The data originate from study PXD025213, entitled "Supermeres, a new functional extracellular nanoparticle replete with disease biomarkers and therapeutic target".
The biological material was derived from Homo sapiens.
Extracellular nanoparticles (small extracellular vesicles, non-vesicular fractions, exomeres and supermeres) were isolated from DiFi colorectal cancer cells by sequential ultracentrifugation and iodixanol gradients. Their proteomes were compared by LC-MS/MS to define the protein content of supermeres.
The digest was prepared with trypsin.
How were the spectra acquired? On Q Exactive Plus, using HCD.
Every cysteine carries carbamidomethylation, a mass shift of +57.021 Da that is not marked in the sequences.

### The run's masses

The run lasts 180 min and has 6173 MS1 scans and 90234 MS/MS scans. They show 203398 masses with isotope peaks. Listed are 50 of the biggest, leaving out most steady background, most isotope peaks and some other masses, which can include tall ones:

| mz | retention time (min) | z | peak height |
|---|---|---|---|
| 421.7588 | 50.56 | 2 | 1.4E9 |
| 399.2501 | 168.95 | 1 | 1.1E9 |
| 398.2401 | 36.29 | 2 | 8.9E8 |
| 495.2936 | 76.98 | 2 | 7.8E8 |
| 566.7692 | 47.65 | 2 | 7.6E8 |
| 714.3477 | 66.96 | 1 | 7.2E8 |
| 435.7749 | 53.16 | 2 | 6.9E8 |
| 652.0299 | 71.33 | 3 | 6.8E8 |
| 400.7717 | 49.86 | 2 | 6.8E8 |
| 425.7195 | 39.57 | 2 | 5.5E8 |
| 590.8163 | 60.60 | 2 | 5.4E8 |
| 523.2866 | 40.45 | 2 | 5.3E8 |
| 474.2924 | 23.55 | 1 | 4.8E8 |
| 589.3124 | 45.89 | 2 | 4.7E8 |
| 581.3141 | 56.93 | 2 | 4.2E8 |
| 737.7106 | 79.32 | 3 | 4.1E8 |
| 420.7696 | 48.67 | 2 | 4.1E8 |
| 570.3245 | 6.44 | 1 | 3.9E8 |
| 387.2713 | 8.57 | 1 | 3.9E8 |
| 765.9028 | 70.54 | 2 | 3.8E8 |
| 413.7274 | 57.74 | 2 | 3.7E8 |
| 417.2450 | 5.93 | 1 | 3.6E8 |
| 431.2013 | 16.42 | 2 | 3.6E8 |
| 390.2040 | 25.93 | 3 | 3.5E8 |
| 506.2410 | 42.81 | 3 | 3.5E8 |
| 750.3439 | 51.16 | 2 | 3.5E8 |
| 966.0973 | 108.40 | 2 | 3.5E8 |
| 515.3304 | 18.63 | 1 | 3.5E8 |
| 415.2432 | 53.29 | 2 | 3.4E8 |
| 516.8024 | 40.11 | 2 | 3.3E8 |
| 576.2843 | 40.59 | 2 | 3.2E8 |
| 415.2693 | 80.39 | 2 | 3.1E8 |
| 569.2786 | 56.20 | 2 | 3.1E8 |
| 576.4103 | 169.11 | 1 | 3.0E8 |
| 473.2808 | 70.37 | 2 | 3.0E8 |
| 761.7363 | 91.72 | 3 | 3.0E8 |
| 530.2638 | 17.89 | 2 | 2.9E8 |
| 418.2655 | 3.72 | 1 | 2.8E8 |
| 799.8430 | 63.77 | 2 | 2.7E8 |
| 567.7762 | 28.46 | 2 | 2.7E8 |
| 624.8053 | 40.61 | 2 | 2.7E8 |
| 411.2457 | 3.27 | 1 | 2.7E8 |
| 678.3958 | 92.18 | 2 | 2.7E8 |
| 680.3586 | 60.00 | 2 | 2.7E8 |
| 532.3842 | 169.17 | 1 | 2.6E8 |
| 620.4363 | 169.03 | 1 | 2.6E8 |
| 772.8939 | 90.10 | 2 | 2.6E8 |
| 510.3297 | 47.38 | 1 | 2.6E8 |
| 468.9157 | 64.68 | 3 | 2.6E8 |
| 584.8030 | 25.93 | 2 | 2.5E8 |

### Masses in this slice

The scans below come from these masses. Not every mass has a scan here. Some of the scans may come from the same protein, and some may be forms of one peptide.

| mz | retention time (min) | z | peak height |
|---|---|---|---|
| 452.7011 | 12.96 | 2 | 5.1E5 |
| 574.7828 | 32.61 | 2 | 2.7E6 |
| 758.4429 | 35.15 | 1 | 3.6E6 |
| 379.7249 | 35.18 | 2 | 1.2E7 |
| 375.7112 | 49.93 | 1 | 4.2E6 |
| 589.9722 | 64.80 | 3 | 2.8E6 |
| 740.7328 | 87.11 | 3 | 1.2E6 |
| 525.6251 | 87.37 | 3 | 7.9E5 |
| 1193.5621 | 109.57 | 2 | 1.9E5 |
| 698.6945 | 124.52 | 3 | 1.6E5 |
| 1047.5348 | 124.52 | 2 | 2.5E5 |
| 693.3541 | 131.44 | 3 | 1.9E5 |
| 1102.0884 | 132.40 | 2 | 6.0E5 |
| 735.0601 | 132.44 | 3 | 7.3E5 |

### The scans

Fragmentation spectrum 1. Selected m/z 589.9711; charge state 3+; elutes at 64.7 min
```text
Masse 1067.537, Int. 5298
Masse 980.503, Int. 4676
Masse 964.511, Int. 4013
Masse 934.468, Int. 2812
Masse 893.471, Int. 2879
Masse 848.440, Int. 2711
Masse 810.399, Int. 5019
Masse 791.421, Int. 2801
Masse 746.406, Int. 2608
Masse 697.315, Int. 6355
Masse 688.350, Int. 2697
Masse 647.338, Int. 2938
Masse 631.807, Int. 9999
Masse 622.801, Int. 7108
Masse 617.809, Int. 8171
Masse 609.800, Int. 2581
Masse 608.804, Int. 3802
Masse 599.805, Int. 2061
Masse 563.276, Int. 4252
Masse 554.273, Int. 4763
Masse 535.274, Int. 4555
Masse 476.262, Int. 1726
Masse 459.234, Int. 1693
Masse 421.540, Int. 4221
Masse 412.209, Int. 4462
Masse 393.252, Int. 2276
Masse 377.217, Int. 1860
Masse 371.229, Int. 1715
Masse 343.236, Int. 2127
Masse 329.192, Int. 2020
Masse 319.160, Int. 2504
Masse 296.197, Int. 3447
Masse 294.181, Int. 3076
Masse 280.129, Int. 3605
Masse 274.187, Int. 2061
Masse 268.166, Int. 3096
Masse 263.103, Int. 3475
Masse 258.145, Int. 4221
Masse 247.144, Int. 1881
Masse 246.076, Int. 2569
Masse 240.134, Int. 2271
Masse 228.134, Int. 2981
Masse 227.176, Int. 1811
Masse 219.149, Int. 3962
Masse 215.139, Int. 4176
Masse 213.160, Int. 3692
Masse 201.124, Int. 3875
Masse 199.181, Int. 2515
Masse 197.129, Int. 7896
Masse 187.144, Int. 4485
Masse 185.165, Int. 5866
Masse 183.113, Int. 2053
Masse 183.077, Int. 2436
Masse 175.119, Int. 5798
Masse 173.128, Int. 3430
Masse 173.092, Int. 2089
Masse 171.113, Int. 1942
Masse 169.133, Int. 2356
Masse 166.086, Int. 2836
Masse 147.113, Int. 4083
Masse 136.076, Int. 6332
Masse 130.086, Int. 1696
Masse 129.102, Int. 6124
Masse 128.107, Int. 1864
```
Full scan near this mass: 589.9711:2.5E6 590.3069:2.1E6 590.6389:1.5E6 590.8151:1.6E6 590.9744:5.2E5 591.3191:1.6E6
Assignment: RPIM[Oxidation]SNHTATHILNF
Chance of being right: 70%
Source protein: Alanine--tRNA ligase, cytoplasmic (AARS1, P49588), if the peptide is right
Explained peaks:
```text
Masse 1067.537, Int. 5298 "?"
Masse 980.503, Int. 4676 "?"
Masse 964.511, Int. 4013 "?"
Masse 934.468, Int. 2812 "?"
Masse 893.471, Int. 2879 "?"
Masse 848.440, Int. 2711 "?"
Masse 810.399, Int. 5019 "?"
Masse 791.421, Int. 2801 "?"
Masse 746.406, Int. 2608 "?"
Masse 697.315, Int. 6355 "?"
Masse 688.350, Int. 2697 "b12++"
Masse 647.338, Int. 2938 "?"
Masse 631.807, Int. 9999 "b11++"
Masse 622.801, Int. 7108 "b11-H2O++"
Masse 617.809, Int. 8171 "?"
Masse 609.800, Int. 2581 "?"
Masse 608.804, Int. 3802 "?"
Masse 599.805, Int. 2061 "?"
Masse 563.276, Int. 4252 "b10++"
Masse 554.273, Int. 4763 "b10-H2O++"
Masse 535.274, Int. 4555 "?"
Masse 476.262, Int. 1726 "?"
Masse 459.234, Int. 1693 "?"
Masse 421.540, Int. 4221 "?"
Masse 412.209, Int. 4462 "?"
Masse 393.252, Int. 2276 "?"
Masse 377.217, Int. 1860 "?"
Masse 371.229, Int. 1715 "?"
Masse 343.236, Int. 2127 "?"
Masse 329.192, Int. 2020 "?"
Masse 319.160, Int. 2504 "?"
Masse 296.197, Int. 3447 "?"
Masse 294.181, Int. 3076 "?"
Masse 280.129, Int. 3605 "y2"
Masse 274.187, Int. 2061 "?"
Masse 268.166, Int. 3096 "?"
Masse 263.103, Int. 3475 "y2-NH3"
Masse 258.145, Int. 4221 "?"
Masse 247.144, Int. 1881 "?"
Masse 246.076, Int. 2569 "?"
Masse 240.134, Int. 2271 "?"
Masse 228.134, Int. 2981 "?"
Masse 227.176, Int. 1811 "?"
Masse 219.149, Int. 3962 "?"
Masse 215.139, Int. 4176 "?"
Masse 213.160, Int. 3692 "?"
Masse 201.124, Int. 3875 "?"
Masse 199.181, Int. 2515 "?"
Masse 197.129, Int. 7896 "?"
Masse 187.144, Int. 4485 "?"
Masse 185.165, Int. 5866 "?"
Masse 183.113, Int. 2053 "?"
Masse 183.077, Int. 2436 "?"
Masse 175.119, Int. 5798 "b3-H2O++"
Masse 173.128, Int. 3430 "?"
Masse 173.092, Int. 2089 "?"
Masse 171.113, Int. 1942 "?"
Masse 169.133, Int. 2356 "?"
Masse 166.086, Int. 2836 "y1"
Masse 147.113, Int. 4083 "?"
Masse 136.076, Int. 6332 "?"
Masse 130.086, Int. 1696 "?"
Masse 129.102, Int. 6124 "?"
Masse 128.107, Int. 1864 "?"
```

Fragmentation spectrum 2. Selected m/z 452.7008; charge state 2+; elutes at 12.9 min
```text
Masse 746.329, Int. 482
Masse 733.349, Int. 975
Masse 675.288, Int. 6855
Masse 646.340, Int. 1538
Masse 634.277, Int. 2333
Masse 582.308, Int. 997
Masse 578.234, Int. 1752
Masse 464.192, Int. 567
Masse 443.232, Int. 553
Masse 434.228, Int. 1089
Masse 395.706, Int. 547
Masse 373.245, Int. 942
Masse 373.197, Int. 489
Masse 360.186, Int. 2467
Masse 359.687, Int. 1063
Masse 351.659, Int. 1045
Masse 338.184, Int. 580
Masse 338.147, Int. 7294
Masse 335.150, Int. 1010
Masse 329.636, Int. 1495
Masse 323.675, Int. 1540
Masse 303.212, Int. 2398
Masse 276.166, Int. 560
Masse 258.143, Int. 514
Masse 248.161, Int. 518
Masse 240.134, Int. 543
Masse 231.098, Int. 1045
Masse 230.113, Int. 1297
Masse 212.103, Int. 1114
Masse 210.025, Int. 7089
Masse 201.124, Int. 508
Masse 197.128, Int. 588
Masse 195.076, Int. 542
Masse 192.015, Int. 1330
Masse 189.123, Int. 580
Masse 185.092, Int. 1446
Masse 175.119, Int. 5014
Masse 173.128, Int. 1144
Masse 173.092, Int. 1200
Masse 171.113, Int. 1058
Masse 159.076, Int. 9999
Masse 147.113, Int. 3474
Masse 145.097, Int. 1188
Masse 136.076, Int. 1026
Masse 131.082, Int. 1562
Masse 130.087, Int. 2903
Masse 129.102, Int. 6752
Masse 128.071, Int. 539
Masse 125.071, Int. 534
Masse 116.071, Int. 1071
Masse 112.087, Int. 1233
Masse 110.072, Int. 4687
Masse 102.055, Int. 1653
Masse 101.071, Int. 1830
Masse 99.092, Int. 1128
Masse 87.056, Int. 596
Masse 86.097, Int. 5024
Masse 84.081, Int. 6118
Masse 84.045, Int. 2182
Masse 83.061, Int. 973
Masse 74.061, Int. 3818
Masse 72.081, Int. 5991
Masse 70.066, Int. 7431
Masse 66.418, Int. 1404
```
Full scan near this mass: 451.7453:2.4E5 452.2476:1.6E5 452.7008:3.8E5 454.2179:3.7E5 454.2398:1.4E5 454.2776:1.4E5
Assignment: TGAPNECR
Chance of being right: 99%
Source protein: Netrin-4 (NTN4, Q9HB63)
Explained peaks:
```text
Masse 746.329, Int. 482 "y6"
Masse 733.349, Int. 975 "?"
Masse 675.288, Int. 6855 "y5"
Masse 646.340, Int. 1538 "?"
Masse 634.277, Int. 2333 "?"
Masse 582.308, Int. 997 "?"
Masse 578.234, Int. 1752 "y4"
Masse 464.192, Int. 567 "y3"
Masse 443.232, Int. 553 "?"
Masse 434.228, Int. 1089 "?"
Masse 395.706, Int. 547 "?"
Masse 373.245, Int. 942 "?"
Masse 373.197, Int. 489 "?"
Masse 360.186, Int. 2467 "?"
Masse 359.687, Int. 1063 "?"
Masse 351.659, Int. 1045 "?"
Masse 338.184, Int. 580 "?"
Masse 338.147, Int. 7294 "y5++"
Masse 335.150, Int. 1010 "y2"
Masse 329.636, Int. 1495 "y5-NH3++"
Masse 323.675, Int. 1540 "?"
Masse 303.212, Int. 2398 "?"
Masse 276.166, Int. 560 "?"
Masse 258.143, Int. 514 "?"
Masse 248.161, Int. 518 "?"
Masse 240.134, Int. 543 "?"
Masse 231.098, Int. 1045 "?"
Masse 230.113, Int. 1297 "b3"
Masse 212.103, Int. 1114 "b3-H2O"
Masse 210.025, Int. 7089 "?"
Masse 201.124, Int. 508 "?"
Masse 197.128, Int. 588 "?"
Masse 195.076, Int. 542 "?"
Masse 192.015, Int. 1330 "?"
Masse 189.123, Int. 580 "?"
Masse 185.092, Int. 1446 "?"
Masse 175.119, Int. 5014 "y1"
Masse 173.128, Int. 1144 "?"
Masse 173.092, Int. 1200 "?"
Masse 171.113, Int. 1058 "?"
Masse 159.076, Int. 9999 "b2"
Masse 147.113, Int. 3474 "?"
Masse 145.097, Int. 1188 "?"
Masse 136.076, Int. 1026 "?"
Masse 131.082, Int. 1562 "a2"
Masse 130.087, Int. 2903 "?"
Masse 129.102, Int. 6752 "?"
Masse 128.071, Int. 539 "?"
Masse 125.071, Int. 534 "?"
Masse 116.071, Int. 1071 "?"
Masse 112.087, Int. 1233 "imm. R-NH3"
Masse 110.072, Int. 4687 "?"
Masse 102.055, Int. 1653 "imm. E"
Masse 101.071, Int. 1830 "?"
Masse 99.092, Int. 1128 "?"
Masse 87.056, Int. 596 "imm. N"
Masse 86.097, Int. 5024 "?"
Masse 84.081, Int. 6118 "?"
Masse 84.045, Int. 2182 "imm. E-H2O"
Masse 83.061, Int. 973 "?"
Masse 74.061, Int. 3818 "a1"
Masse 72.081, Int. 5991 "?"
Masse 70.066, Int. 7431 "imm. P"
Masse 66.418, Int. 1404 "?"
```

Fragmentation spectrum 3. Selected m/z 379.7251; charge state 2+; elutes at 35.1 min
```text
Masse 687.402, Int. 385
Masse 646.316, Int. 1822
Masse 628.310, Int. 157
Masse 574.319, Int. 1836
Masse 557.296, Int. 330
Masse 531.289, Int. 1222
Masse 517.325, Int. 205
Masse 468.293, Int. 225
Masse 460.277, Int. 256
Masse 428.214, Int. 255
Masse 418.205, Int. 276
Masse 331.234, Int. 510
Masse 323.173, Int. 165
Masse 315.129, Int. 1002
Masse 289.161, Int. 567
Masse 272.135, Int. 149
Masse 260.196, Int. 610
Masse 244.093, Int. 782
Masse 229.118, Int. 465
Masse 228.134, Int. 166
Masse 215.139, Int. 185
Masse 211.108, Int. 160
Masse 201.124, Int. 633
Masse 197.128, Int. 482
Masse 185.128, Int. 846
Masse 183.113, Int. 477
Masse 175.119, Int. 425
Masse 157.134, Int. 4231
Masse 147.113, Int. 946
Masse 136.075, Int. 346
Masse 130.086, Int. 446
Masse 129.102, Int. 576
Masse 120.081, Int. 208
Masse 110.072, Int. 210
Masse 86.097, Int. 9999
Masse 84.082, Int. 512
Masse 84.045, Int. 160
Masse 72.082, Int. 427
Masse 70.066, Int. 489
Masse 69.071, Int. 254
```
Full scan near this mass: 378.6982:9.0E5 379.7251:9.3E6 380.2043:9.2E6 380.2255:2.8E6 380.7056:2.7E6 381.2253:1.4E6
Assignment: ALNEALK
Chance of being right: 99%
Source protein: Alanine--tRNA ligase, cytoplasmic (AARS1, P49588)
Explained peaks:
```text
Masse 687.402, Int. 385 "y6"
Masse 646.316, Int. 1822 "?"
Masse 628.310, Int. 157 "?"
Masse 574.319, Int. 1836 "y5"
Masse 557.296, Int. 330 "y5-NH3"
Masse 531.289, Int. 1222 "?"
Masse 517.325, Int. 205 "?"
Masse 468.293, Int. 225 "?"
Masse 460.277, Int. 256 "y4"
Masse 428.214, Int. 255 "b4"
Masse 418.205, Int. 276 "?"
Masse 331.234, Int. 510 "y3"
Masse 323.173, Int. 165 "?"
Masse 315.129, Int. 1002 "internal NEA"
Masse 289.161, Int. 567 "?"
Masse 272.135, Int. 149 "?"
Masse 260.196, Int. 610 "y2"
Masse 244.093, Int. 782 "internal NE"
Masse 229.118, Int. 465 "?"
Masse 228.134, Int. 166 "internal LN"
Masse 215.139, Int. 185 "?"
Masse 211.108, Int. 160 "?"
Masse 201.124, Int. 633 "?"
Masse 197.128, Int. 482 "?"
Masse 185.128, Int. 846 "b2"
Masse 183.113, Int. 477 "?"
Masse 175.119, Int. 425 "?"
Masse 157.134, Int. 4231 "a2"
Masse 147.113, Int. 946 "y1"
Masse 136.075, Int. 346 "?"
Masse 130.086, Int. 446 "y1-NH3"
Masse 129.102, Int. 576 "y1-H2O"
Masse 120.081, Int. 208 "?"
Masse 110.072, Int. 210 "?"
Masse 86.097, Int. 9999 "imm. L/I"
Masse 84.082, Int. 512 "imm. K-NH3"
Masse 84.045, Int. 160 "imm. E-H2O"
Masse 72.082, Int. 427 "?"
Masse 70.066, Int. 489 "?"
Masse 69.071, Int. 254 "?"
```

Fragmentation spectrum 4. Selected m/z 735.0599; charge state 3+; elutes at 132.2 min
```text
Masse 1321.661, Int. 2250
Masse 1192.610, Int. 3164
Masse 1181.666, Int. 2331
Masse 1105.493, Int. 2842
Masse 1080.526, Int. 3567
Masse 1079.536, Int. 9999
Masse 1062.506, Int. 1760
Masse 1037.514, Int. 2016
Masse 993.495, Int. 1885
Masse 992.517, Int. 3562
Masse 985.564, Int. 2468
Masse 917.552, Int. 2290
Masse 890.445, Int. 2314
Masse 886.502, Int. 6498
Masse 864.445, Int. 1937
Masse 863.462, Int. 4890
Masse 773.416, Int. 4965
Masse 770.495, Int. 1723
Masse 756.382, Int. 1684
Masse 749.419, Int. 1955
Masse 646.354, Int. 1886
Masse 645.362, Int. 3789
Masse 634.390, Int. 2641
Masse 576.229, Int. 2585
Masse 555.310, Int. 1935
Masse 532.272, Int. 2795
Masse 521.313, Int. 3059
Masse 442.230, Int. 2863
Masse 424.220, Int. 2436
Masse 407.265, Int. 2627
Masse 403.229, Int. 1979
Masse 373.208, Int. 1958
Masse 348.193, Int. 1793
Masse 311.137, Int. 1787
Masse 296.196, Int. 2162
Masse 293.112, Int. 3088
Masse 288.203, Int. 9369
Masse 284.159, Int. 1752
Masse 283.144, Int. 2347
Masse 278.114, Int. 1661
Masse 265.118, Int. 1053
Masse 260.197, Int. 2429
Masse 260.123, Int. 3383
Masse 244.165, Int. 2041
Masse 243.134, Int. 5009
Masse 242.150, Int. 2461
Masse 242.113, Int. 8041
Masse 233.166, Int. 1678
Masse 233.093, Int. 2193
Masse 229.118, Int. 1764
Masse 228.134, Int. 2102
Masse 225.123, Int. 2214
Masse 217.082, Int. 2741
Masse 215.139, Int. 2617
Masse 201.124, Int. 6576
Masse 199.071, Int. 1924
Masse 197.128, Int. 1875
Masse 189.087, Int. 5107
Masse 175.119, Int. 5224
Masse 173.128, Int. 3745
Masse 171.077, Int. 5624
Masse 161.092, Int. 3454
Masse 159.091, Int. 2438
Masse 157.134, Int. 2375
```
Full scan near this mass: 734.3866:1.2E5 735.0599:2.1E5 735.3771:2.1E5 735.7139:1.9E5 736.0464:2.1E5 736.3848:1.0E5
Assignment: ISLDTPDFTDIVLQLEDIR
Chance of being right: 99%
Source protein: Low-density lipoprotein receptor-related protein 6 (LRP6, O75581)
Explained peaks:
```text
Masse 1321.661, Int. 2250 "?"
Masse 1192.610, Int. 3164 "?"
Masse 1181.666, Int. 2331 "?"
Masse 1105.493, Int. 2842 "b10"
Masse 1080.526, Int. 3567 "?"
Masse 1079.536, Int. 9999 "?"
Masse 1062.506, Int. 1760 "?"
Masse 1037.514, Int. 2016 "?"
Masse 993.495, Int. 1885 "y17-NH3++"
Masse 992.517, Int. 3562 "?"
Masse 985.564, Int. 2468 "y8"
Masse 917.552, Int. 2290 "?"
Masse 890.445, Int. 2314 "?"
Masse 886.502, Int. 6498 "y7"
Masse 864.445, Int. 1937 "?"
Masse 863.462, Int. 4890 "?"
Masse 773.416, Int. 4965 "y6"
Masse 770.495, Int. 1723 "?"
Masse 756.382, Int. 1684 "y6-NH3"
Masse 749.419, Int. 1955 "?"
Masse 646.354, Int. 1886 "?"
Masse 645.362, Int. 3789 "y5"
Masse 634.390, Int. 2641 "?"
Masse 576.229, Int. 2585 "internal PDFTD"
Masse 555.310, Int. 1935 "?"
Masse 532.272, Int. 2795 "y4"
Masse 521.313, Int. 3059 "?"
Masse 442.230, Int. 2863 "?"
Masse 424.220, Int. 2436 "?"
Masse 407.265, Int. 2627 "?"
Masse 403.229, Int. 1979 "y3"
Masse 373.208, Int. 1958 "?"
Masse 348.193, Int. 1793 "?"
Masse 311.137, Int. 1787 "?"
Masse 296.196, Int. 2162 "b3-H2O"
Masse 293.112, Int. 3088 "?"
Masse 288.203, Int. 9369 "y2"
Masse 284.159, Int. 1752 "?"
Masse 283.144, Int. 2347 "?"
Masse 278.114, Int. 1661 "?"
Masse 265.118, Int. 1053 "?"
Masse 260.197, Int. 2429 "?"
Masse 260.123, Int. 3383 "?"
Masse 244.165, Int. 2041 "?"
Masse 243.134, Int. 5009 "?"
Masse 242.150, Int. 2461 "?"
Masse 242.113, Int. 8041 "?"
Masse 233.166, Int. 1678 "?"
Masse 233.093, Int. 2193 "?"
Masse 229.118, Int. 1764 "?"
Masse 228.134, Int. 2102 "?"
Masse 225.123, Int. 2214 "?"
Masse 217.082, Int. 2741 "?"
Masse 215.139, Int. 2617 "?"
Masse 201.124, Int. 6576 "b2"
Masse 199.071, Int. 1924 "?"
Masse 197.128, Int. 1875 "?"
Masse 189.087, Int. 5107 "?"
Masse 175.119, Int. 5224 "y1"
Masse 173.128, Int. 3745 "a2"
Masse 171.077, Int. 5624 "?"
Masse 161.092, Int. 3454 "?"
Masse 159.091, Int. 2438 "?"
Masse 157.134, Int. 2375 "?"
```
Probable second peptide in the scan: STAISLFYELSENDLNFIK [z=3] - 189.087: b2, 260.123: b3, 260.197: y2, 373.208: b4, 407.265: y3, 634.390: y5, 749.419: y6, 863.462: y7, 1079.536: y9, 1321.661: y11

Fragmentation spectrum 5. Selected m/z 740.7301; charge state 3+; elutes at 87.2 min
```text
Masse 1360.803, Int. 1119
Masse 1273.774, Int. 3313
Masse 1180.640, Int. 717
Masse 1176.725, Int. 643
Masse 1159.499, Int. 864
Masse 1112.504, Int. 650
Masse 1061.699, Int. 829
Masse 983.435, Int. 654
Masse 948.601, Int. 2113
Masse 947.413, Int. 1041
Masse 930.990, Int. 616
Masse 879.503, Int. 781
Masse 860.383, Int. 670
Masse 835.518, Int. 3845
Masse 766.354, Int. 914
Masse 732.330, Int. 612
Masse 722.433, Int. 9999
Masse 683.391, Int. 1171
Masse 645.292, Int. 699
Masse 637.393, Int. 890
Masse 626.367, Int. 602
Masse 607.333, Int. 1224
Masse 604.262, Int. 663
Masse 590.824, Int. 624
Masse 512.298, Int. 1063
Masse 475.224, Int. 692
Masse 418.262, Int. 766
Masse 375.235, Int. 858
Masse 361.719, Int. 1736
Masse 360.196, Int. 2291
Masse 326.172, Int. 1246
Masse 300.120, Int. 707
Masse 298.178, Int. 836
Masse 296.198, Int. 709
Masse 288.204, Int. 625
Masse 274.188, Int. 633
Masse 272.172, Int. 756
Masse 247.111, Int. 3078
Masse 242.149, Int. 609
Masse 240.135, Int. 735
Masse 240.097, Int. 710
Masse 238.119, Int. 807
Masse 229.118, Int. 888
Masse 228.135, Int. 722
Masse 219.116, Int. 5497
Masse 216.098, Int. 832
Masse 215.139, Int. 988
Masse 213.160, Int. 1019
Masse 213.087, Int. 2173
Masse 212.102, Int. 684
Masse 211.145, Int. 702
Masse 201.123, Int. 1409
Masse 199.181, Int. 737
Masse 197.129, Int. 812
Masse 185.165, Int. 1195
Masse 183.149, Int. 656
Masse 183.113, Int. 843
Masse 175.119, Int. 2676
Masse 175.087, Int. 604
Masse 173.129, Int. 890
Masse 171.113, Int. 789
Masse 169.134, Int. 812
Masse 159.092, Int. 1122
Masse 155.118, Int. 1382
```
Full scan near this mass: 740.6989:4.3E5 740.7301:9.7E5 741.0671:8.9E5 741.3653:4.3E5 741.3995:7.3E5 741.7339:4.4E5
Assignment: M[Oxidation]VIDEQQSPDIILPIHSLR
Chance of being right: 99%
Source protein: Low-density lipoprotein receptor-related protein 6 (LRP6, O75581)
Explained peaks:
```text
Masse 1360.803, Int. 1119 "y12"
Masse 1273.774, Int. 3313 "y11"
Masse 1180.640, Int. 717 "?"
Masse 1176.725, Int. 643 "y10"
Masse 1159.499, Int. 864 "b10"
Masse 1112.504, Int. 650 "?"
Masse 1061.699, Int. 829 "y9"
Masse 983.435, Int. 654 "?"
Masse 948.601, Int. 2113 "y8"
Masse 947.413, Int. 1041 "b8"
Masse 930.990, Int. 616 "y16++"
Masse 879.503, Int. 781 "?"
Masse 860.383, Int. 670 "b7"
Masse 835.518, Int. 3845 "y7"
Masse 766.354, Int. 914 "?"
Masse 732.330, Int. 612 "b6"
Masse 722.433, Int. 9999 "y6"
Masse 683.391, Int. 1171 "?"
Masse 645.292, Int. 699 "?"
Masse 637.393, Int. 890 "y11++"
Masse 626.367, Int. 602 "?"
Masse 607.333, Int. 1224 "?"
Masse 604.262, Int. 663 "b5"
Masse 590.824, Int. 624 "?"
Masse 512.298, Int. 1063 "y4"
Masse 475.224, Int. 692 "b4"
Masse 418.262, Int. 766 "y7++"
Masse 375.235, Int. 858 "y3"
Masse 361.719, Int. 1736 "y6++"
Masse 360.196, Int. 2291 "b3"
Masse 326.172, Int. 1246 "internal PDI"
Masse 300.120, Int. 707 "internal SPD"
Masse 298.178, Int. 836 "?"
Masse 296.198, Int. 709 "b3-CH4SO"
Masse 288.204, Int. 625 "y2"
Masse 274.188, Int. 633 "?"
Masse 272.172, Int. 756 "?"
Masse 247.111, Int. 3078 "b2"
Masse 242.149, Int. 609 "?"
Masse 240.135, Int. 735 "?"
Masse 240.097, Int. 710 "?"
Masse 238.119, Int. 807 "?"
Masse 229.118, Int. 888 "internal ID"
Masse 228.135, Int. 722 "?"
Masse 219.116, Int. 5497 "a2"
Masse 216.098, Int. 832 "internal QS"
Masse 215.139, Int. 988 "?"
Masse 213.160, Int. 1019 "internal VI"
Masse 213.087, Int. 2173 "internal PD"
Masse 212.102, Int. 684 "?"
Masse 211.145, Int. 702 "internal LP"
Masse 201.123, Int. 1409 "internal SL"
Masse 199.181, Int. 737 "?"
Masse 197.129, Int. 812 "?"
Masse 185.165, Int. 1195 "internal VI-CO"
Masse 183.149, Int. 656 "internal LP-CO"
Masse 183.113, Int. 843 "b2-CH4SO"
Masse 175.119, Int. 2676 "y1"
Masse 175.087, Int. 604 "?"
Masse 173.129, Int. 890 "internal SL-CO"
Masse 171.113, Int. 789 "?"
Masse 169.134, Int. 812 "?"
Masse 159.092, Int. 1122 "?"
Masse 155.118, Int. 1382 "?"
```

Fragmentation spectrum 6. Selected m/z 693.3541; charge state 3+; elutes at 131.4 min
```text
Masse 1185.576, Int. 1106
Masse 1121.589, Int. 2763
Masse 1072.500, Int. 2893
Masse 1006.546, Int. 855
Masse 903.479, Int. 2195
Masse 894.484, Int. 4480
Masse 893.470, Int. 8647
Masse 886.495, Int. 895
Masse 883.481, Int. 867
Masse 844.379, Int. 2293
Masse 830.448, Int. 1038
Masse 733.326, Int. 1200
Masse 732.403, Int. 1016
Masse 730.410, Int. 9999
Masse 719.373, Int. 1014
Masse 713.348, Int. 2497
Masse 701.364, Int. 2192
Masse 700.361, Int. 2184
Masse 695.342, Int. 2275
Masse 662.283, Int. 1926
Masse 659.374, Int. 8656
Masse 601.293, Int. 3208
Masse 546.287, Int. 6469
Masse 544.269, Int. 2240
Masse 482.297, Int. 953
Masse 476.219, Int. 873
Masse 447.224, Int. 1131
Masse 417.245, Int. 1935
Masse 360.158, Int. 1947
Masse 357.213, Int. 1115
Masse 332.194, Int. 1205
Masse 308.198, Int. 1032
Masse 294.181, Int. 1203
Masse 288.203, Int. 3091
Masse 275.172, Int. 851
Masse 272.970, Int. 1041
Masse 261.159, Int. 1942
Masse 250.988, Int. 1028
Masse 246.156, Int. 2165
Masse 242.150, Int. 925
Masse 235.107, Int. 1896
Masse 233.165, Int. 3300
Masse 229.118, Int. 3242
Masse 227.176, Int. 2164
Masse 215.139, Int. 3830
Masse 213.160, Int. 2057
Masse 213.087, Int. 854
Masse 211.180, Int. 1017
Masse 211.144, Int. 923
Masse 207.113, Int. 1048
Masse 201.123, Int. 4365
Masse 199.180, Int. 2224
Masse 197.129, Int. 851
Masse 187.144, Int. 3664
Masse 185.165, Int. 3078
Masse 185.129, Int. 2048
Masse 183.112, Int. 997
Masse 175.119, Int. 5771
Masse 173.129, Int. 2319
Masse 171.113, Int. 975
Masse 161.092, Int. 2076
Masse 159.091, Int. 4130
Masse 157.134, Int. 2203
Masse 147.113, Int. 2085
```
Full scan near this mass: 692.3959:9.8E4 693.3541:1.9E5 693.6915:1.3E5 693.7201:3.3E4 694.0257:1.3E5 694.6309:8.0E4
Assignment: GAGGEDLIMLDIYAIEELR
Chance of being right: 99%
Source protein: Alanine--tRNA ligase, cytoplasmic (AARS1, P49588)
Explained peaks:
```text
Masse 1185.576, Int. 1106 "b12"
Masse 1121.589, Int. 2763 "y9"
Masse 1072.500, Int. 2893 "b11"
Masse 1006.546, Int. 855 "y8"
Masse 903.479, Int. 2195 "?"
Masse 894.484, Int. 4480 "?"
Masse 893.470, Int. 8647 "y7"
Masse 886.495, Int. 895 "?"
Masse 883.481, Int. 867 "?"
Masse 844.379, Int. 2293 "b9"
Masse 830.448, Int. 1038 "?"
Masse 733.326, Int. 1200 "?"
Masse 732.403, Int. 1016 "?"
Masse 730.410, Int. 9999 "y6"
Masse 719.373, Int. 1014 "?"
Masse 713.348, Int. 2497 "b8"
Masse 701.364, Int. 2192 "?"
Masse 700.361, Int. 2184 "?"
Masse 695.342, Int. 2275 "b8-H2O"
Masse 662.283, Int. 1926 "?"
Masse 659.374, Int. 8656 "y5"
Masse 601.293, Int. 3208 "?"
Masse 546.287, Int. 6469 "y4"
Masse 544.269, Int. 2240 "?"
Masse 482.297, Int. 953 "?"
Masse 476.219, Int. 873 "?"
Masse 447.224, Int. 1131 "?"
Masse 417.245, Int. 1935 "y3"
Masse 360.158, Int. 1947 "internal MLD"
Masse 357.213, Int. 1115 "?"
Masse 332.194, Int. 1205 "?"
Masse 308.198, Int. 1032 "?"
Masse 294.181, Int. 1203 "?"
Masse 288.203, Int. 3091 "y2"
Masse 275.172, Int. 851 "?"
Masse 272.970, Int. 1041 "?"
Masse 261.159, Int. 1942 "?"
Masse 250.988, Int. 1028 "?"
Masse 246.156, Int. 2165 "?"
Masse 242.150, Int. 925 "?"
Masse 235.107, Int. 1896 "?"
Masse 233.165, Int. 3300 "?"
Masse 229.118, Int. 3242 "?"
Masse 227.176, Int. 2164 "?"
Masse 215.139, Int. 3830 "?"
Masse 213.160, Int. 2057 "?"
Masse 213.087, Int. 854 "?"
Masse 211.180, Int. 1017 "?"
Masse 211.144, Int. 923 "?"
Masse 207.113, Int. 1048 "?"
Masse 201.123, Int. 4365 "?"
Masse 199.180, Int. 2224 "?"
Masse 197.129, Int. 851 "?"
Masse 187.144, Int. 3664 "?"
Masse 185.165, Int. 3078 "?"
Masse 185.129, Int. 2048 "?"
Masse 183.112, Int. 997 "?"
Masse 175.119, Int. 5771 "y1"
Masse 173.129, Int. 2319 "?"
Masse 171.113, Int. 975 "?"
Masse 161.092, Int. 2076 "?"
Masse 159.091, Int. 4130 "?"
Masse 157.134, Int. 2203 "?"
Masse 147.113, Int. 2085 "?"
```

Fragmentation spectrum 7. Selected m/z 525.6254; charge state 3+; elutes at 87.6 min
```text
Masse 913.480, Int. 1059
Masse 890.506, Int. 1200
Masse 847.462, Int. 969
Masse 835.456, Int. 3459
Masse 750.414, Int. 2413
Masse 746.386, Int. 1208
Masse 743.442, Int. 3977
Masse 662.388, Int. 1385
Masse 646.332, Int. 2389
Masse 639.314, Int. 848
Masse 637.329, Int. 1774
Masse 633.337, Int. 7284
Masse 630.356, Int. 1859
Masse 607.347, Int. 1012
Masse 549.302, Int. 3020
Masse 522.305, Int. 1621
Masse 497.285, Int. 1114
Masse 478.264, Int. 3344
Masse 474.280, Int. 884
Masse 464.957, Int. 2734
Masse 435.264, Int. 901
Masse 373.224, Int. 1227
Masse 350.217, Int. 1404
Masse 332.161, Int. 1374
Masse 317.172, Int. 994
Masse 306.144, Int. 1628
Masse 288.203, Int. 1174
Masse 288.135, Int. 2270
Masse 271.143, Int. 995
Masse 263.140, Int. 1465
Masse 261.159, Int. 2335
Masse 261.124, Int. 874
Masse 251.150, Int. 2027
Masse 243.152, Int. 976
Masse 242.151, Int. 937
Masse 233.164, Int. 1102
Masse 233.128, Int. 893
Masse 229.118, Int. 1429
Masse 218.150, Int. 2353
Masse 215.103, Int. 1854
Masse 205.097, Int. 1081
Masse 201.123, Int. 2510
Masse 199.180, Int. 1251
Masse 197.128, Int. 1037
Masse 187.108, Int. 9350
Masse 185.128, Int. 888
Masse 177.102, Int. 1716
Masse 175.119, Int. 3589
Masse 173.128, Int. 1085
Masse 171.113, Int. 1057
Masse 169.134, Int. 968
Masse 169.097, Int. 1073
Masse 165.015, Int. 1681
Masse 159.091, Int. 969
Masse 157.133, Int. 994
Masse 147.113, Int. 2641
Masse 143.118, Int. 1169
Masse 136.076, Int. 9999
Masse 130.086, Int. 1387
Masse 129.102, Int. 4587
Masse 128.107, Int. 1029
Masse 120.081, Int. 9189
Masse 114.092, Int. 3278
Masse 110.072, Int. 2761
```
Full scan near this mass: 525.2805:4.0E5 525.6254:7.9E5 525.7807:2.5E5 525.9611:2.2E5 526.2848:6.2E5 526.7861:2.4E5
Assignment: LHVTALDYLAPYAK
Chance of being right: 99%
Source protein: 60S ribosome subunit biogenesis protein NIP7 homolog (NIP7, Q9Y221)
Explained peaks:
```text
Masse 913.480, Int. 1059 "b8"
Masse 890.506, Int. 1200 "?"
Masse 847.462, Int. 969 "?"
Masse 835.456, Int. 3459 "?"
Masse 750.414, Int. 2413 "b7"
Masse 746.386, Int. 1208 "?"
Masse 743.442, Int. 3977 "?"
Masse 662.388, Int. 1385 "y6"
Masse 646.332, Int. 2389 "?"
Masse 639.314, Int. 848 "?"
Masse 637.329, Int. 1774 "?"
Masse 633.337, Int. 7284 "?"
Masse 630.356, Int. 1859 "?"
Masse 607.347, Int. 1012 "?"
Masse 549.302, Int. 3020 "y5"
Masse 522.305, Int. 1621 "b5"
Masse 497.285, Int. 1114 "?"
Masse 478.264, Int. 3344 "y4"
Masse 474.280, Int. 884 "?"
Masse 464.957, Int. 2734 "?"
Masse 435.264, Int. 901 "?"
Masse 373.224, Int. 1227 "?"
Masse 350.217, Int. 1404 "b3"
Masse 332.161, Int. 1374 "internal APY"
Masse 317.172, Int. 994 "?"
Masse 306.144, Int. 1628 "?"
Masse 288.203, Int. 1174 "?"
Masse 288.135, Int. 2270 "?"
Masse 271.143, Int. 995 "?"
Masse 263.140, Int. 1465 "?"
Masse 261.159, Int. 2335 "?"
Masse 261.124, Int. 874 "?"
Masse 251.150, Int. 2027 "b2"
Masse 243.152, Int. 976 "?"
Masse 242.151, Int. 937 "?"
Masse 233.164, Int. 1102 "?"
Masse 233.128, Int. 893 "?"
Masse 229.118, Int. 1429 "?"
Masse 218.150, Int. 2353 "y2"
Masse 215.103, Int. 1854 "?"
Masse 205.097, Int. 1081 "?"
Masse 201.123, Int. 2510 "y2-NH3"
Masse 199.180, Int. 1251 "?"
Masse 197.128, Int. 1037 "?"
Masse 187.108, Int. 9350 "?"
Masse 185.128, Int. 888 "?"
Masse 177.102, Int. 1716 "?"
Masse 175.119, Int. 3589 "?"
Masse 173.128, Int. 1085 "?"
Masse 171.113, Int. 1057 "?"
Masse 169.134, Int. 968 "?"
Masse 169.097, Int. 1073 "?"
Masse 165.015, Int. 1681 "?"
Masse 159.091, Int. 969 "?"
Masse 157.133, Int. 994 "?"
Masse 147.113, Int. 2641 "y1"
Masse 143.118, Int. 1169 "?"
Masse 136.076, Int. 9999 "imm. Y"
Masse 130.086, Int. 1387 "y1-NH3"
Masse 129.102, Int. 4587 "y1-H2O"
Masse 128.107, Int. 1029 "?"
Masse 120.081, Int. 9189 "?"
Masse 114.092, Int. 3278 "?"
Masse 110.072, Int. 2761 "imm. H"
```

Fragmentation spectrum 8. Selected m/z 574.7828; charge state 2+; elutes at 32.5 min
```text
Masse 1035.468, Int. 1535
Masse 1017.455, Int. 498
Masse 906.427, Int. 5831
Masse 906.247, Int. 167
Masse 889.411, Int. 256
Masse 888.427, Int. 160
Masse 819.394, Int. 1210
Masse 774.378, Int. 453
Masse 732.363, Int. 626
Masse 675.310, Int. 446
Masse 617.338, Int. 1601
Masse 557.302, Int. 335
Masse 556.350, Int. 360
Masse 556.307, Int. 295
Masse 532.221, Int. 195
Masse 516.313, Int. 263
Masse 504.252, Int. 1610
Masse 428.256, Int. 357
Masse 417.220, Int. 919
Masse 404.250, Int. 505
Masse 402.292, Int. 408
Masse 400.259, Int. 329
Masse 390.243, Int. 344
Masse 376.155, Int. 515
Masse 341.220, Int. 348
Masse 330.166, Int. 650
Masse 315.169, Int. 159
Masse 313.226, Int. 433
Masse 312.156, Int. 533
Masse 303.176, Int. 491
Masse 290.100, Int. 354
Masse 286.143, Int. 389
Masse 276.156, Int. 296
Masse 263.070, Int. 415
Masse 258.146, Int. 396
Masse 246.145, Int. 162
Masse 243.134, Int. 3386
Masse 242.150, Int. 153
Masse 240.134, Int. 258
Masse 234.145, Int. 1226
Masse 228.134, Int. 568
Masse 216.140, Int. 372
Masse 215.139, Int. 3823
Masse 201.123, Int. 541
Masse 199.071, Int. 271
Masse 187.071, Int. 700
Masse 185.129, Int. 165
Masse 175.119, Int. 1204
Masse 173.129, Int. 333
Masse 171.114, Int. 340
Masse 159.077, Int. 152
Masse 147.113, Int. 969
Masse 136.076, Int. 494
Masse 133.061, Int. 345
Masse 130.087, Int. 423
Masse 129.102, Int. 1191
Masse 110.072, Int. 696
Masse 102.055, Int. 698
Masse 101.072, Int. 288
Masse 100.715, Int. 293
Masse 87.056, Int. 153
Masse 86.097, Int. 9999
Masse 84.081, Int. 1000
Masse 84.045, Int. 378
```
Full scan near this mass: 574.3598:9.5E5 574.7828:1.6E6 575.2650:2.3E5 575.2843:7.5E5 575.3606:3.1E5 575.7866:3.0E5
Assignment: IESSDLSGANR
Chance of being right: 99%
Source protein: Low-density lipoprotein receptor-related protein 6 (LRP6, O75581)
Explained peaks:
```text
Masse 1035.468, Int. 1535 "y10"
Masse 1017.455, Int. 498 "y10-H2O"
Masse 906.427, Int. 5831 "y9"
Masse 906.247, Int. 167 "?"
Masse 889.411, Int. 256 "?"
Masse 888.427, Int. 160 "?"
Masse 819.394, Int. 1210 "y8"
Masse 774.378, Int. 453 "?"
Masse 732.363, Int. 626 "y7"
Masse 675.310, Int. 446 "?"
Masse 617.338, Int. 1601 "y6"
Masse 557.302, Int. 335 "?"
Masse 556.350, Int. 360 "?"
Masse 556.307, Int. 295 "?"
Masse 532.221, Int. 195 "b5"
Masse 516.313, Int. 263 "?"
Masse 504.252, Int. 1610 "y5"
Masse 428.256, Int. 357 "?"
Masse 417.220, Int. 919 "y4"
Masse 404.250, Int. 505 "?"
Masse 402.292, Int. 408 "?"
Masse 400.259, Int. 329 "?"
Masse 390.243, Int. 344 "?"
Masse 376.155, Int. 515 "?"
Masse 341.220, Int. 348 "?"
Masse 330.166, Int. 650 "b3"
Masse 315.169, Int. 159 "?"
Masse 313.226, Int. 433 "?"
Masse 312.156, Int. 533 "b3-H2O"
Masse 303.176, Int. 491 "?"
Masse 290.100, Int. 354 "internal SSD"
Masse 286.143, Int. 389 "?"
Masse 276.156, Int. 296 "?"
Masse 263.070, Int. 415 "?"
Masse 258.146, Int. 396 "internal LSG"
Masse 246.145, Int. 162 "?"
Masse 243.134, Int. 3386 "b2"
Masse 242.150, Int. 153 "?"
Masse 240.134, Int. 258 "internal LSG-H2O"
Masse 234.145, Int. 1226 "?"
Masse 228.134, Int. 568 "?"
Masse 216.140, Int. 372 "?"
Masse 215.139, Int. 3823 "a2"
Masse 201.123, Int. 541 "internal LS"
Masse 199.071, Int. 271 "?"
Masse 187.071, Int. 700 "?"
Masse 185.129, Int. 165 "?"
Masse 175.119, Int. 1204 "y1"
Masse 173.129, Int. 333 "internal LS-CO"
Masse 171.114, Int. 340 "?"
Masse 159.077, Int. 152 "?"
Masse 147.113, Int. 969 "?"
Masse 136.076, Int. 494 "?"
Masse 133.061, Int. 345 "?"
Masse 130.087, Int. 423 "?"
Masse 129.102, Int. 1191 "?"
Masse 110.072, Int. 696 "?"
Masse 102.055, Int. 698 "imm. E"
Masse 101.072, Int. 288 "?"
Masse 100.715, Int. 293 "?"
Masse 87.056, Int. 153 "imm. N"
Masse 86.097, Int. 9999 "imm. L/I"
Masse 84.081, Int. 1000 "?"
Masse 84.045, Int. 378 "imm. E-H2O"
```

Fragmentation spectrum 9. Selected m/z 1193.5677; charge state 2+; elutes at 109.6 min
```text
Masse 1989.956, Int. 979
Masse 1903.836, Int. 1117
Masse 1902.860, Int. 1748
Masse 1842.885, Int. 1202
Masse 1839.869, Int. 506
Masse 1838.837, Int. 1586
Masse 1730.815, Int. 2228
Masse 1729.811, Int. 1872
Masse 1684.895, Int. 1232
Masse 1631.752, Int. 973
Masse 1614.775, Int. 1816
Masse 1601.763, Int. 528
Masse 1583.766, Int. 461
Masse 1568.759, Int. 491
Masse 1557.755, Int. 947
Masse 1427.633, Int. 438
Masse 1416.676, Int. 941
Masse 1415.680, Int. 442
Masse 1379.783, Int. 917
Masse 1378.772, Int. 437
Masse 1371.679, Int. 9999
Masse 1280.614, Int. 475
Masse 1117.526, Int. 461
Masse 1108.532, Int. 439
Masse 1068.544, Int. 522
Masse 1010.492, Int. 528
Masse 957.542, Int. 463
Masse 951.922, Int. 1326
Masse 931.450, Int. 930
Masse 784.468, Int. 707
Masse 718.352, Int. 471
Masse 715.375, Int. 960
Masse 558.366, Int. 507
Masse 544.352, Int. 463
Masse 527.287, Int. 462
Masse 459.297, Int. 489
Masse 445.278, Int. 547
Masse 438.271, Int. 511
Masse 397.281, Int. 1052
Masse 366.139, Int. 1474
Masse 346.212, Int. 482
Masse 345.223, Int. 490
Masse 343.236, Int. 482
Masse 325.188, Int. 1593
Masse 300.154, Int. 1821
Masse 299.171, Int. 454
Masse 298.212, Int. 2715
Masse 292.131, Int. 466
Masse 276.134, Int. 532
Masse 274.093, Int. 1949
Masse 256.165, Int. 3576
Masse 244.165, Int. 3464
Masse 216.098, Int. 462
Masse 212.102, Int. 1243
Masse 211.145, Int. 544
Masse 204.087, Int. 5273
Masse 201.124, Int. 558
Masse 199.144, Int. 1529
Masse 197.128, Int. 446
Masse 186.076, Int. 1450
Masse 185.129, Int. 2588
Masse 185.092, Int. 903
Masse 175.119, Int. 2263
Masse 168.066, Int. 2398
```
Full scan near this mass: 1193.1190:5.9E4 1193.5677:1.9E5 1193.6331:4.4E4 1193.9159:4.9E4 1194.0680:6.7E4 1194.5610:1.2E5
Assignment: AIALDPSSGFM[Oxidation]YWTDWGEVPK
Chance of being right: 99%
Source protein: Low-density lipoprotein receptor-related protein 6 (LRP6, O75581)
Explained peaks:
```text
Masse 1989.956, Int. 979 "?"
Masse 1903.836, Int. 1117 "?"
Masse 1902.860, Int. 1748 "y16"
Masse 1842.885, Int. 1202 "?"
Masse 1839.869, Int. 506 "?"
Masse 1838.837, Int. 1586 "y16-CH4SO"
Masse 1730.815, Int. 2228 "?"
Masse 1729.811, Int. 1872 "?"
Masse 1684.895, Int. 1232 "?"
Masse 1631.752, Int. 973 "?"
Masse 1614.775, Int. 1816 "?"
Masse 1601.763, Int. 528 "?"
Masse 1583.766, Int. 461 "?"
Masse 1568.759, Int. 491 "?"
Masse 1557.755, Int. 947 "?"
Masse 1427.633, Int. 438 "y11"
Masse 1416.676, Int. 941 "?"
Masse 1415.680, Int. 442 "?"
Masse 1379.783, Int. 917 "?"
Masse 1378.772, Int. 437 "?"
Masse 1371.679, Int. 9999 "?"
Masse 1280.614, Int. 475 "y10"
Masse 1117.526, Int. 461 "y9"
Masse 1108.532, Int. 439 "?"
Masse 1068.544, Int. 522 "?"
Masse 1010.492, Int. 528 "?"
Masse 957.542, Int. 463 "?"
Masse 951.922, Int. 1326 "y16++"
Masse 931.450, Int. 930 "y8"
Masse 784.468, Int. 707 "?"
Masse 718.352, Int. 471 "?"
Masse 715.375, Int. 960 "y6"
Masse 558.366, Int. 507 "?"
Masse 544.352, Int. 463 "?"
Masse 527.287, Int. 462 "?"
Masse 459.297, Int. 489 "?"
Masse 445.278, Int. 547 "?"
Masse 438.271, Int. 511 "?"
Masse 397.281, Int. 1052 "?"
Masse 366.139, Int. 1474 "?"
Masse 346.212, Int. 482 "?"
Masse 345.223, Int. 490 "?"
Masse 343.236, Int. 482 "y3"
Masse 325.188, Int. 1593 "?"
Masse 300.154, Int. 1821 "internal ALD"
Masse 299.171, Int. 454 "?"
Masse 298.212, Int. 2715 "internal IAL"
Masse 292.131, Int. 466 "internal SGF"
Masse 276.134, Int. 532 "?"
Masse 274.093, Int. 1949 "?"
Masse 256.165, Int. 3576 "b3"
Masse 244.165, Int. 3464 "y2"
Masse 216.098, Int. 462 "?"
Masse 212.102, Int. 1243 "?"
Masse 211.145, Int. 544 "?"
Masse 204.087, Int. 5273 "?"
Masse 201.124, Int. 558 "?"
Masse 199.144, Int. 1529 "?"
Masse 197.128, Int. 446 "?"
Masse 186.076, Int. 1450 "?"
Masse 185.129, Int. 2588 "b2"
Masse 185.092, Int. 903 "?"
Masse 175.119, Int. 2263 "?"
Masse 168.066, Int. 2398 "?"
```

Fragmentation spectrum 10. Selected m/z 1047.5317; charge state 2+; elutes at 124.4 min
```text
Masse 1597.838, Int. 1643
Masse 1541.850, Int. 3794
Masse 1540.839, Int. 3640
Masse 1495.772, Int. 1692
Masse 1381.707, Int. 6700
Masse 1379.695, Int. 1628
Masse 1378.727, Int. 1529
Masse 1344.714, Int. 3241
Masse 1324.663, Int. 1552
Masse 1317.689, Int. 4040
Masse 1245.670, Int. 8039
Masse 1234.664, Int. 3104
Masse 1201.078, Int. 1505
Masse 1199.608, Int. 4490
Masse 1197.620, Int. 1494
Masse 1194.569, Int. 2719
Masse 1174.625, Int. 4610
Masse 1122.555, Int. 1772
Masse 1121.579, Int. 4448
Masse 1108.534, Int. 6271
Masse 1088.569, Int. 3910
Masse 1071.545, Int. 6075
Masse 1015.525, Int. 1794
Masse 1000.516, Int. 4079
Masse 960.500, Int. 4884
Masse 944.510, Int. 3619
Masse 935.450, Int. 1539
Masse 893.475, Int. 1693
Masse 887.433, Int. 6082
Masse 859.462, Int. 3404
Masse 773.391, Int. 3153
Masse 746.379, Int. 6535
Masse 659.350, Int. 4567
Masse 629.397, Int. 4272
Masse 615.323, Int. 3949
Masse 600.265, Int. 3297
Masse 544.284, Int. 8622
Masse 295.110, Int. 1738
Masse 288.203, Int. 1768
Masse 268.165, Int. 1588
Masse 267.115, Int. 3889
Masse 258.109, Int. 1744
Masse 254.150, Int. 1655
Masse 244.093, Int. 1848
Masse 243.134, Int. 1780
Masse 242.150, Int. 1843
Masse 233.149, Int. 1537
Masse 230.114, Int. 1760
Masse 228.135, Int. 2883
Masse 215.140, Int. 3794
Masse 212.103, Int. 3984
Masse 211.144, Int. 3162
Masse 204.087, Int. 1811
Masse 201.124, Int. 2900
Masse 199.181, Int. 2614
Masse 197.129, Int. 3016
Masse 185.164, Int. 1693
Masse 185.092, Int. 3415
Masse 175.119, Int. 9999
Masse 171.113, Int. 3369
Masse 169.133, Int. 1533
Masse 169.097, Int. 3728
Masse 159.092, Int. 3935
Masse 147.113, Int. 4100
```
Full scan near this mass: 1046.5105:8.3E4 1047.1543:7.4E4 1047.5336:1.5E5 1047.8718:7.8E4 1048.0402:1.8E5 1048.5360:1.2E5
Against scan 6, this peptide measures about 16.01 Da heavier. Shared peaks include scan 6's y1, y2, y7 and y9.
Assignment: GAGGEDLIM[Oxidation]LDIYAIEELR
Chance of being right: 90%
Source protein: Alanine--tRNA ligase, cytoplasmic (AARS1, P49588)
Explained peaks:
```text
Masse 1597.838, Int. 1643 "?"
Masse 1541.850, Int. 3794 "?"
Masse 1540.839, Int. 3640 "?"
Masse 1495.772, Int. 1692 "?"
Masse 1381.707, Int. 6700 "y11"
Masse 1379.695, Int. 1628 "?"
Masse 1378.727, Int. 1529 "?"
Masse 1344.714, Int. 3241 "?"
Masse 1324.663, Int. 1552 "?"
Masse 1317.689, Int. 4040 "?"
Masse 1245.670, Int. 8039 "?"
Masse 1234.664, Int. 3104 "y10"
Masse 1201.078, Int. 1505 "?"
Masse 1199.608, Int. 4490 "?"
Masse 1197.620, Int. 1494 "?"
Masse 1194.569, Int. 2719 "?"
Masse 1174.625, Int. 4610 "?"
Masse 1122.555, Int. 1772 "?"
Masse 1121.579, Int. 4448 "y9"
Masse 1108.534, Int. 6271 "?"
Masse 1088.569, Int. 3910 "?"
Masse 1071.545, Int. 6075 "?"
Masse 1015.525, Int. 1794 "precursor-CH4SO++"
Masse 1000.516, Int. 4079 "?"
Masse 960.500, Int. 4884 "?"
Masse 944.510, Int. 3619 "?"
Masse 935.450, Int. 1539 "?"
Masse 893.475, Int. 1693 "y7"
Masse 887.433, Int. 6082 "?"
Masse 859.462, Int. 3404 "?"
Masse 773.391, Int. 3153 "?"
Masse 746.379, Int. 6535 "?"
Masse 659.350, Int. 4567 "?"
Masse 629.397, Int. 4272 "?"
Masse 615.323, Int. 3949 "?"
Masse 600.265, Int. 3297 "b7"
Masse 544.284, Int. 8622 "?"
Masse 295.110, Int. 1738 "?"
Masse 288.203, Int. 1768 "y2"
Masse 268.165, Int. 1588 "?"
Masse 267.115, Int. 3889 "?"
Masse 258.109, Int. 1744 "?"
Masse 254.150, Int. 1655 "?"
Masse 244.093, Int. 1848 "?"
Masse 243.134, Int. 1780 "?"
Masse 242.150, Int. 1843 "?"
Masse 233.149, Int. 1537 "?"
Masse 230.114, Int. 1760 "?"
Masse 228.135, Int. 2883 "?"
Masse 215.140, Int. 3794 "?"
Masse 212.103, Int. 3984 "?"
Masse 211.144, Int. 3162 "?"
Masse 204.087, Int. 1811 "?"
Masse 201.124, Int. 2900 "?"
Masse 199.181, Int. 2614 "?"
Masse 197.129, Int. 3016 "?"
Masse 185.164, Int. 1693 "?"
Masse 185.092, Int. 3415 "?"
Masse 175.119, Int. 9999 "y1"
Masse 171.113, Int. 3369 "?"
Masse 169.133, Int. 1533 "?"
Masse 169.097, Int. 3728 "?"
Masse 159.092, Int. 3935 "?"
Masse 147.113, Int. 4100 "?"
```

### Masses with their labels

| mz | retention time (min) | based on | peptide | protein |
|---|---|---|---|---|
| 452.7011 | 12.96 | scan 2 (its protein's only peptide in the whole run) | TGAPNECR | NTN4 (rests on one peptide) |
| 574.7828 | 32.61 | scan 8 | IESSDLSGANR | LRP6 |
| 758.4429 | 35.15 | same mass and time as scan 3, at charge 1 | ALNEALK | AARS1 |
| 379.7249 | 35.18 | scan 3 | ALNEALK | AARS1 |
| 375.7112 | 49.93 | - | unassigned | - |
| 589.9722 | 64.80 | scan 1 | RPIM[Oxidation]SNHTATHILNF (uncertain) | AARS1, if the peptide is right |
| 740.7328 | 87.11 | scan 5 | M[Oxidation]VIDEQQSPDIILPIHSLR | LRP6 |
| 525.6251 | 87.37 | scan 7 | LHVTALDYLAPYAK | NIP7 |
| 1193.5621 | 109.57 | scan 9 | AIALDPSSGFM[Oxidation]YWTDWGEVPK | LRP6 |
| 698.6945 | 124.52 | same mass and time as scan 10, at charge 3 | GAGGEDLIM[Oxidation]LDIYAIEELR | AARS1 |
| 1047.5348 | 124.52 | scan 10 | GAGGEDLIM[Oxidation]LDIYAIEELR | AARS1 |
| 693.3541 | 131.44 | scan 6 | GAGGEDLIMLDIYAIEELR | AARS1 |
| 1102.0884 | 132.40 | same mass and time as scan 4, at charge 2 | ISLDTPDFTDIVLQLEDIR | LRP6 |
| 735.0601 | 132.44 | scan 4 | ISLDTPDFTDIVLQLEDIR | LRP6 |

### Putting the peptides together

- Scans 3, 6 and 10: 2 peptides of Alanine--tRNA ligase, cytoplasmic (AARS1, P49588). These scans cover residues 456-474 and 870-876 of its 968 residues. Scan 1 may belong here too.
- Scans 4, 5, 8 and 9: 4 peptides of Low-density lipoprotein receptor-related protein 6 (LRP6, O75581). These scans cover residues 142-162, 342-360, 947-965 and 1126-1136 of its 1613 residues.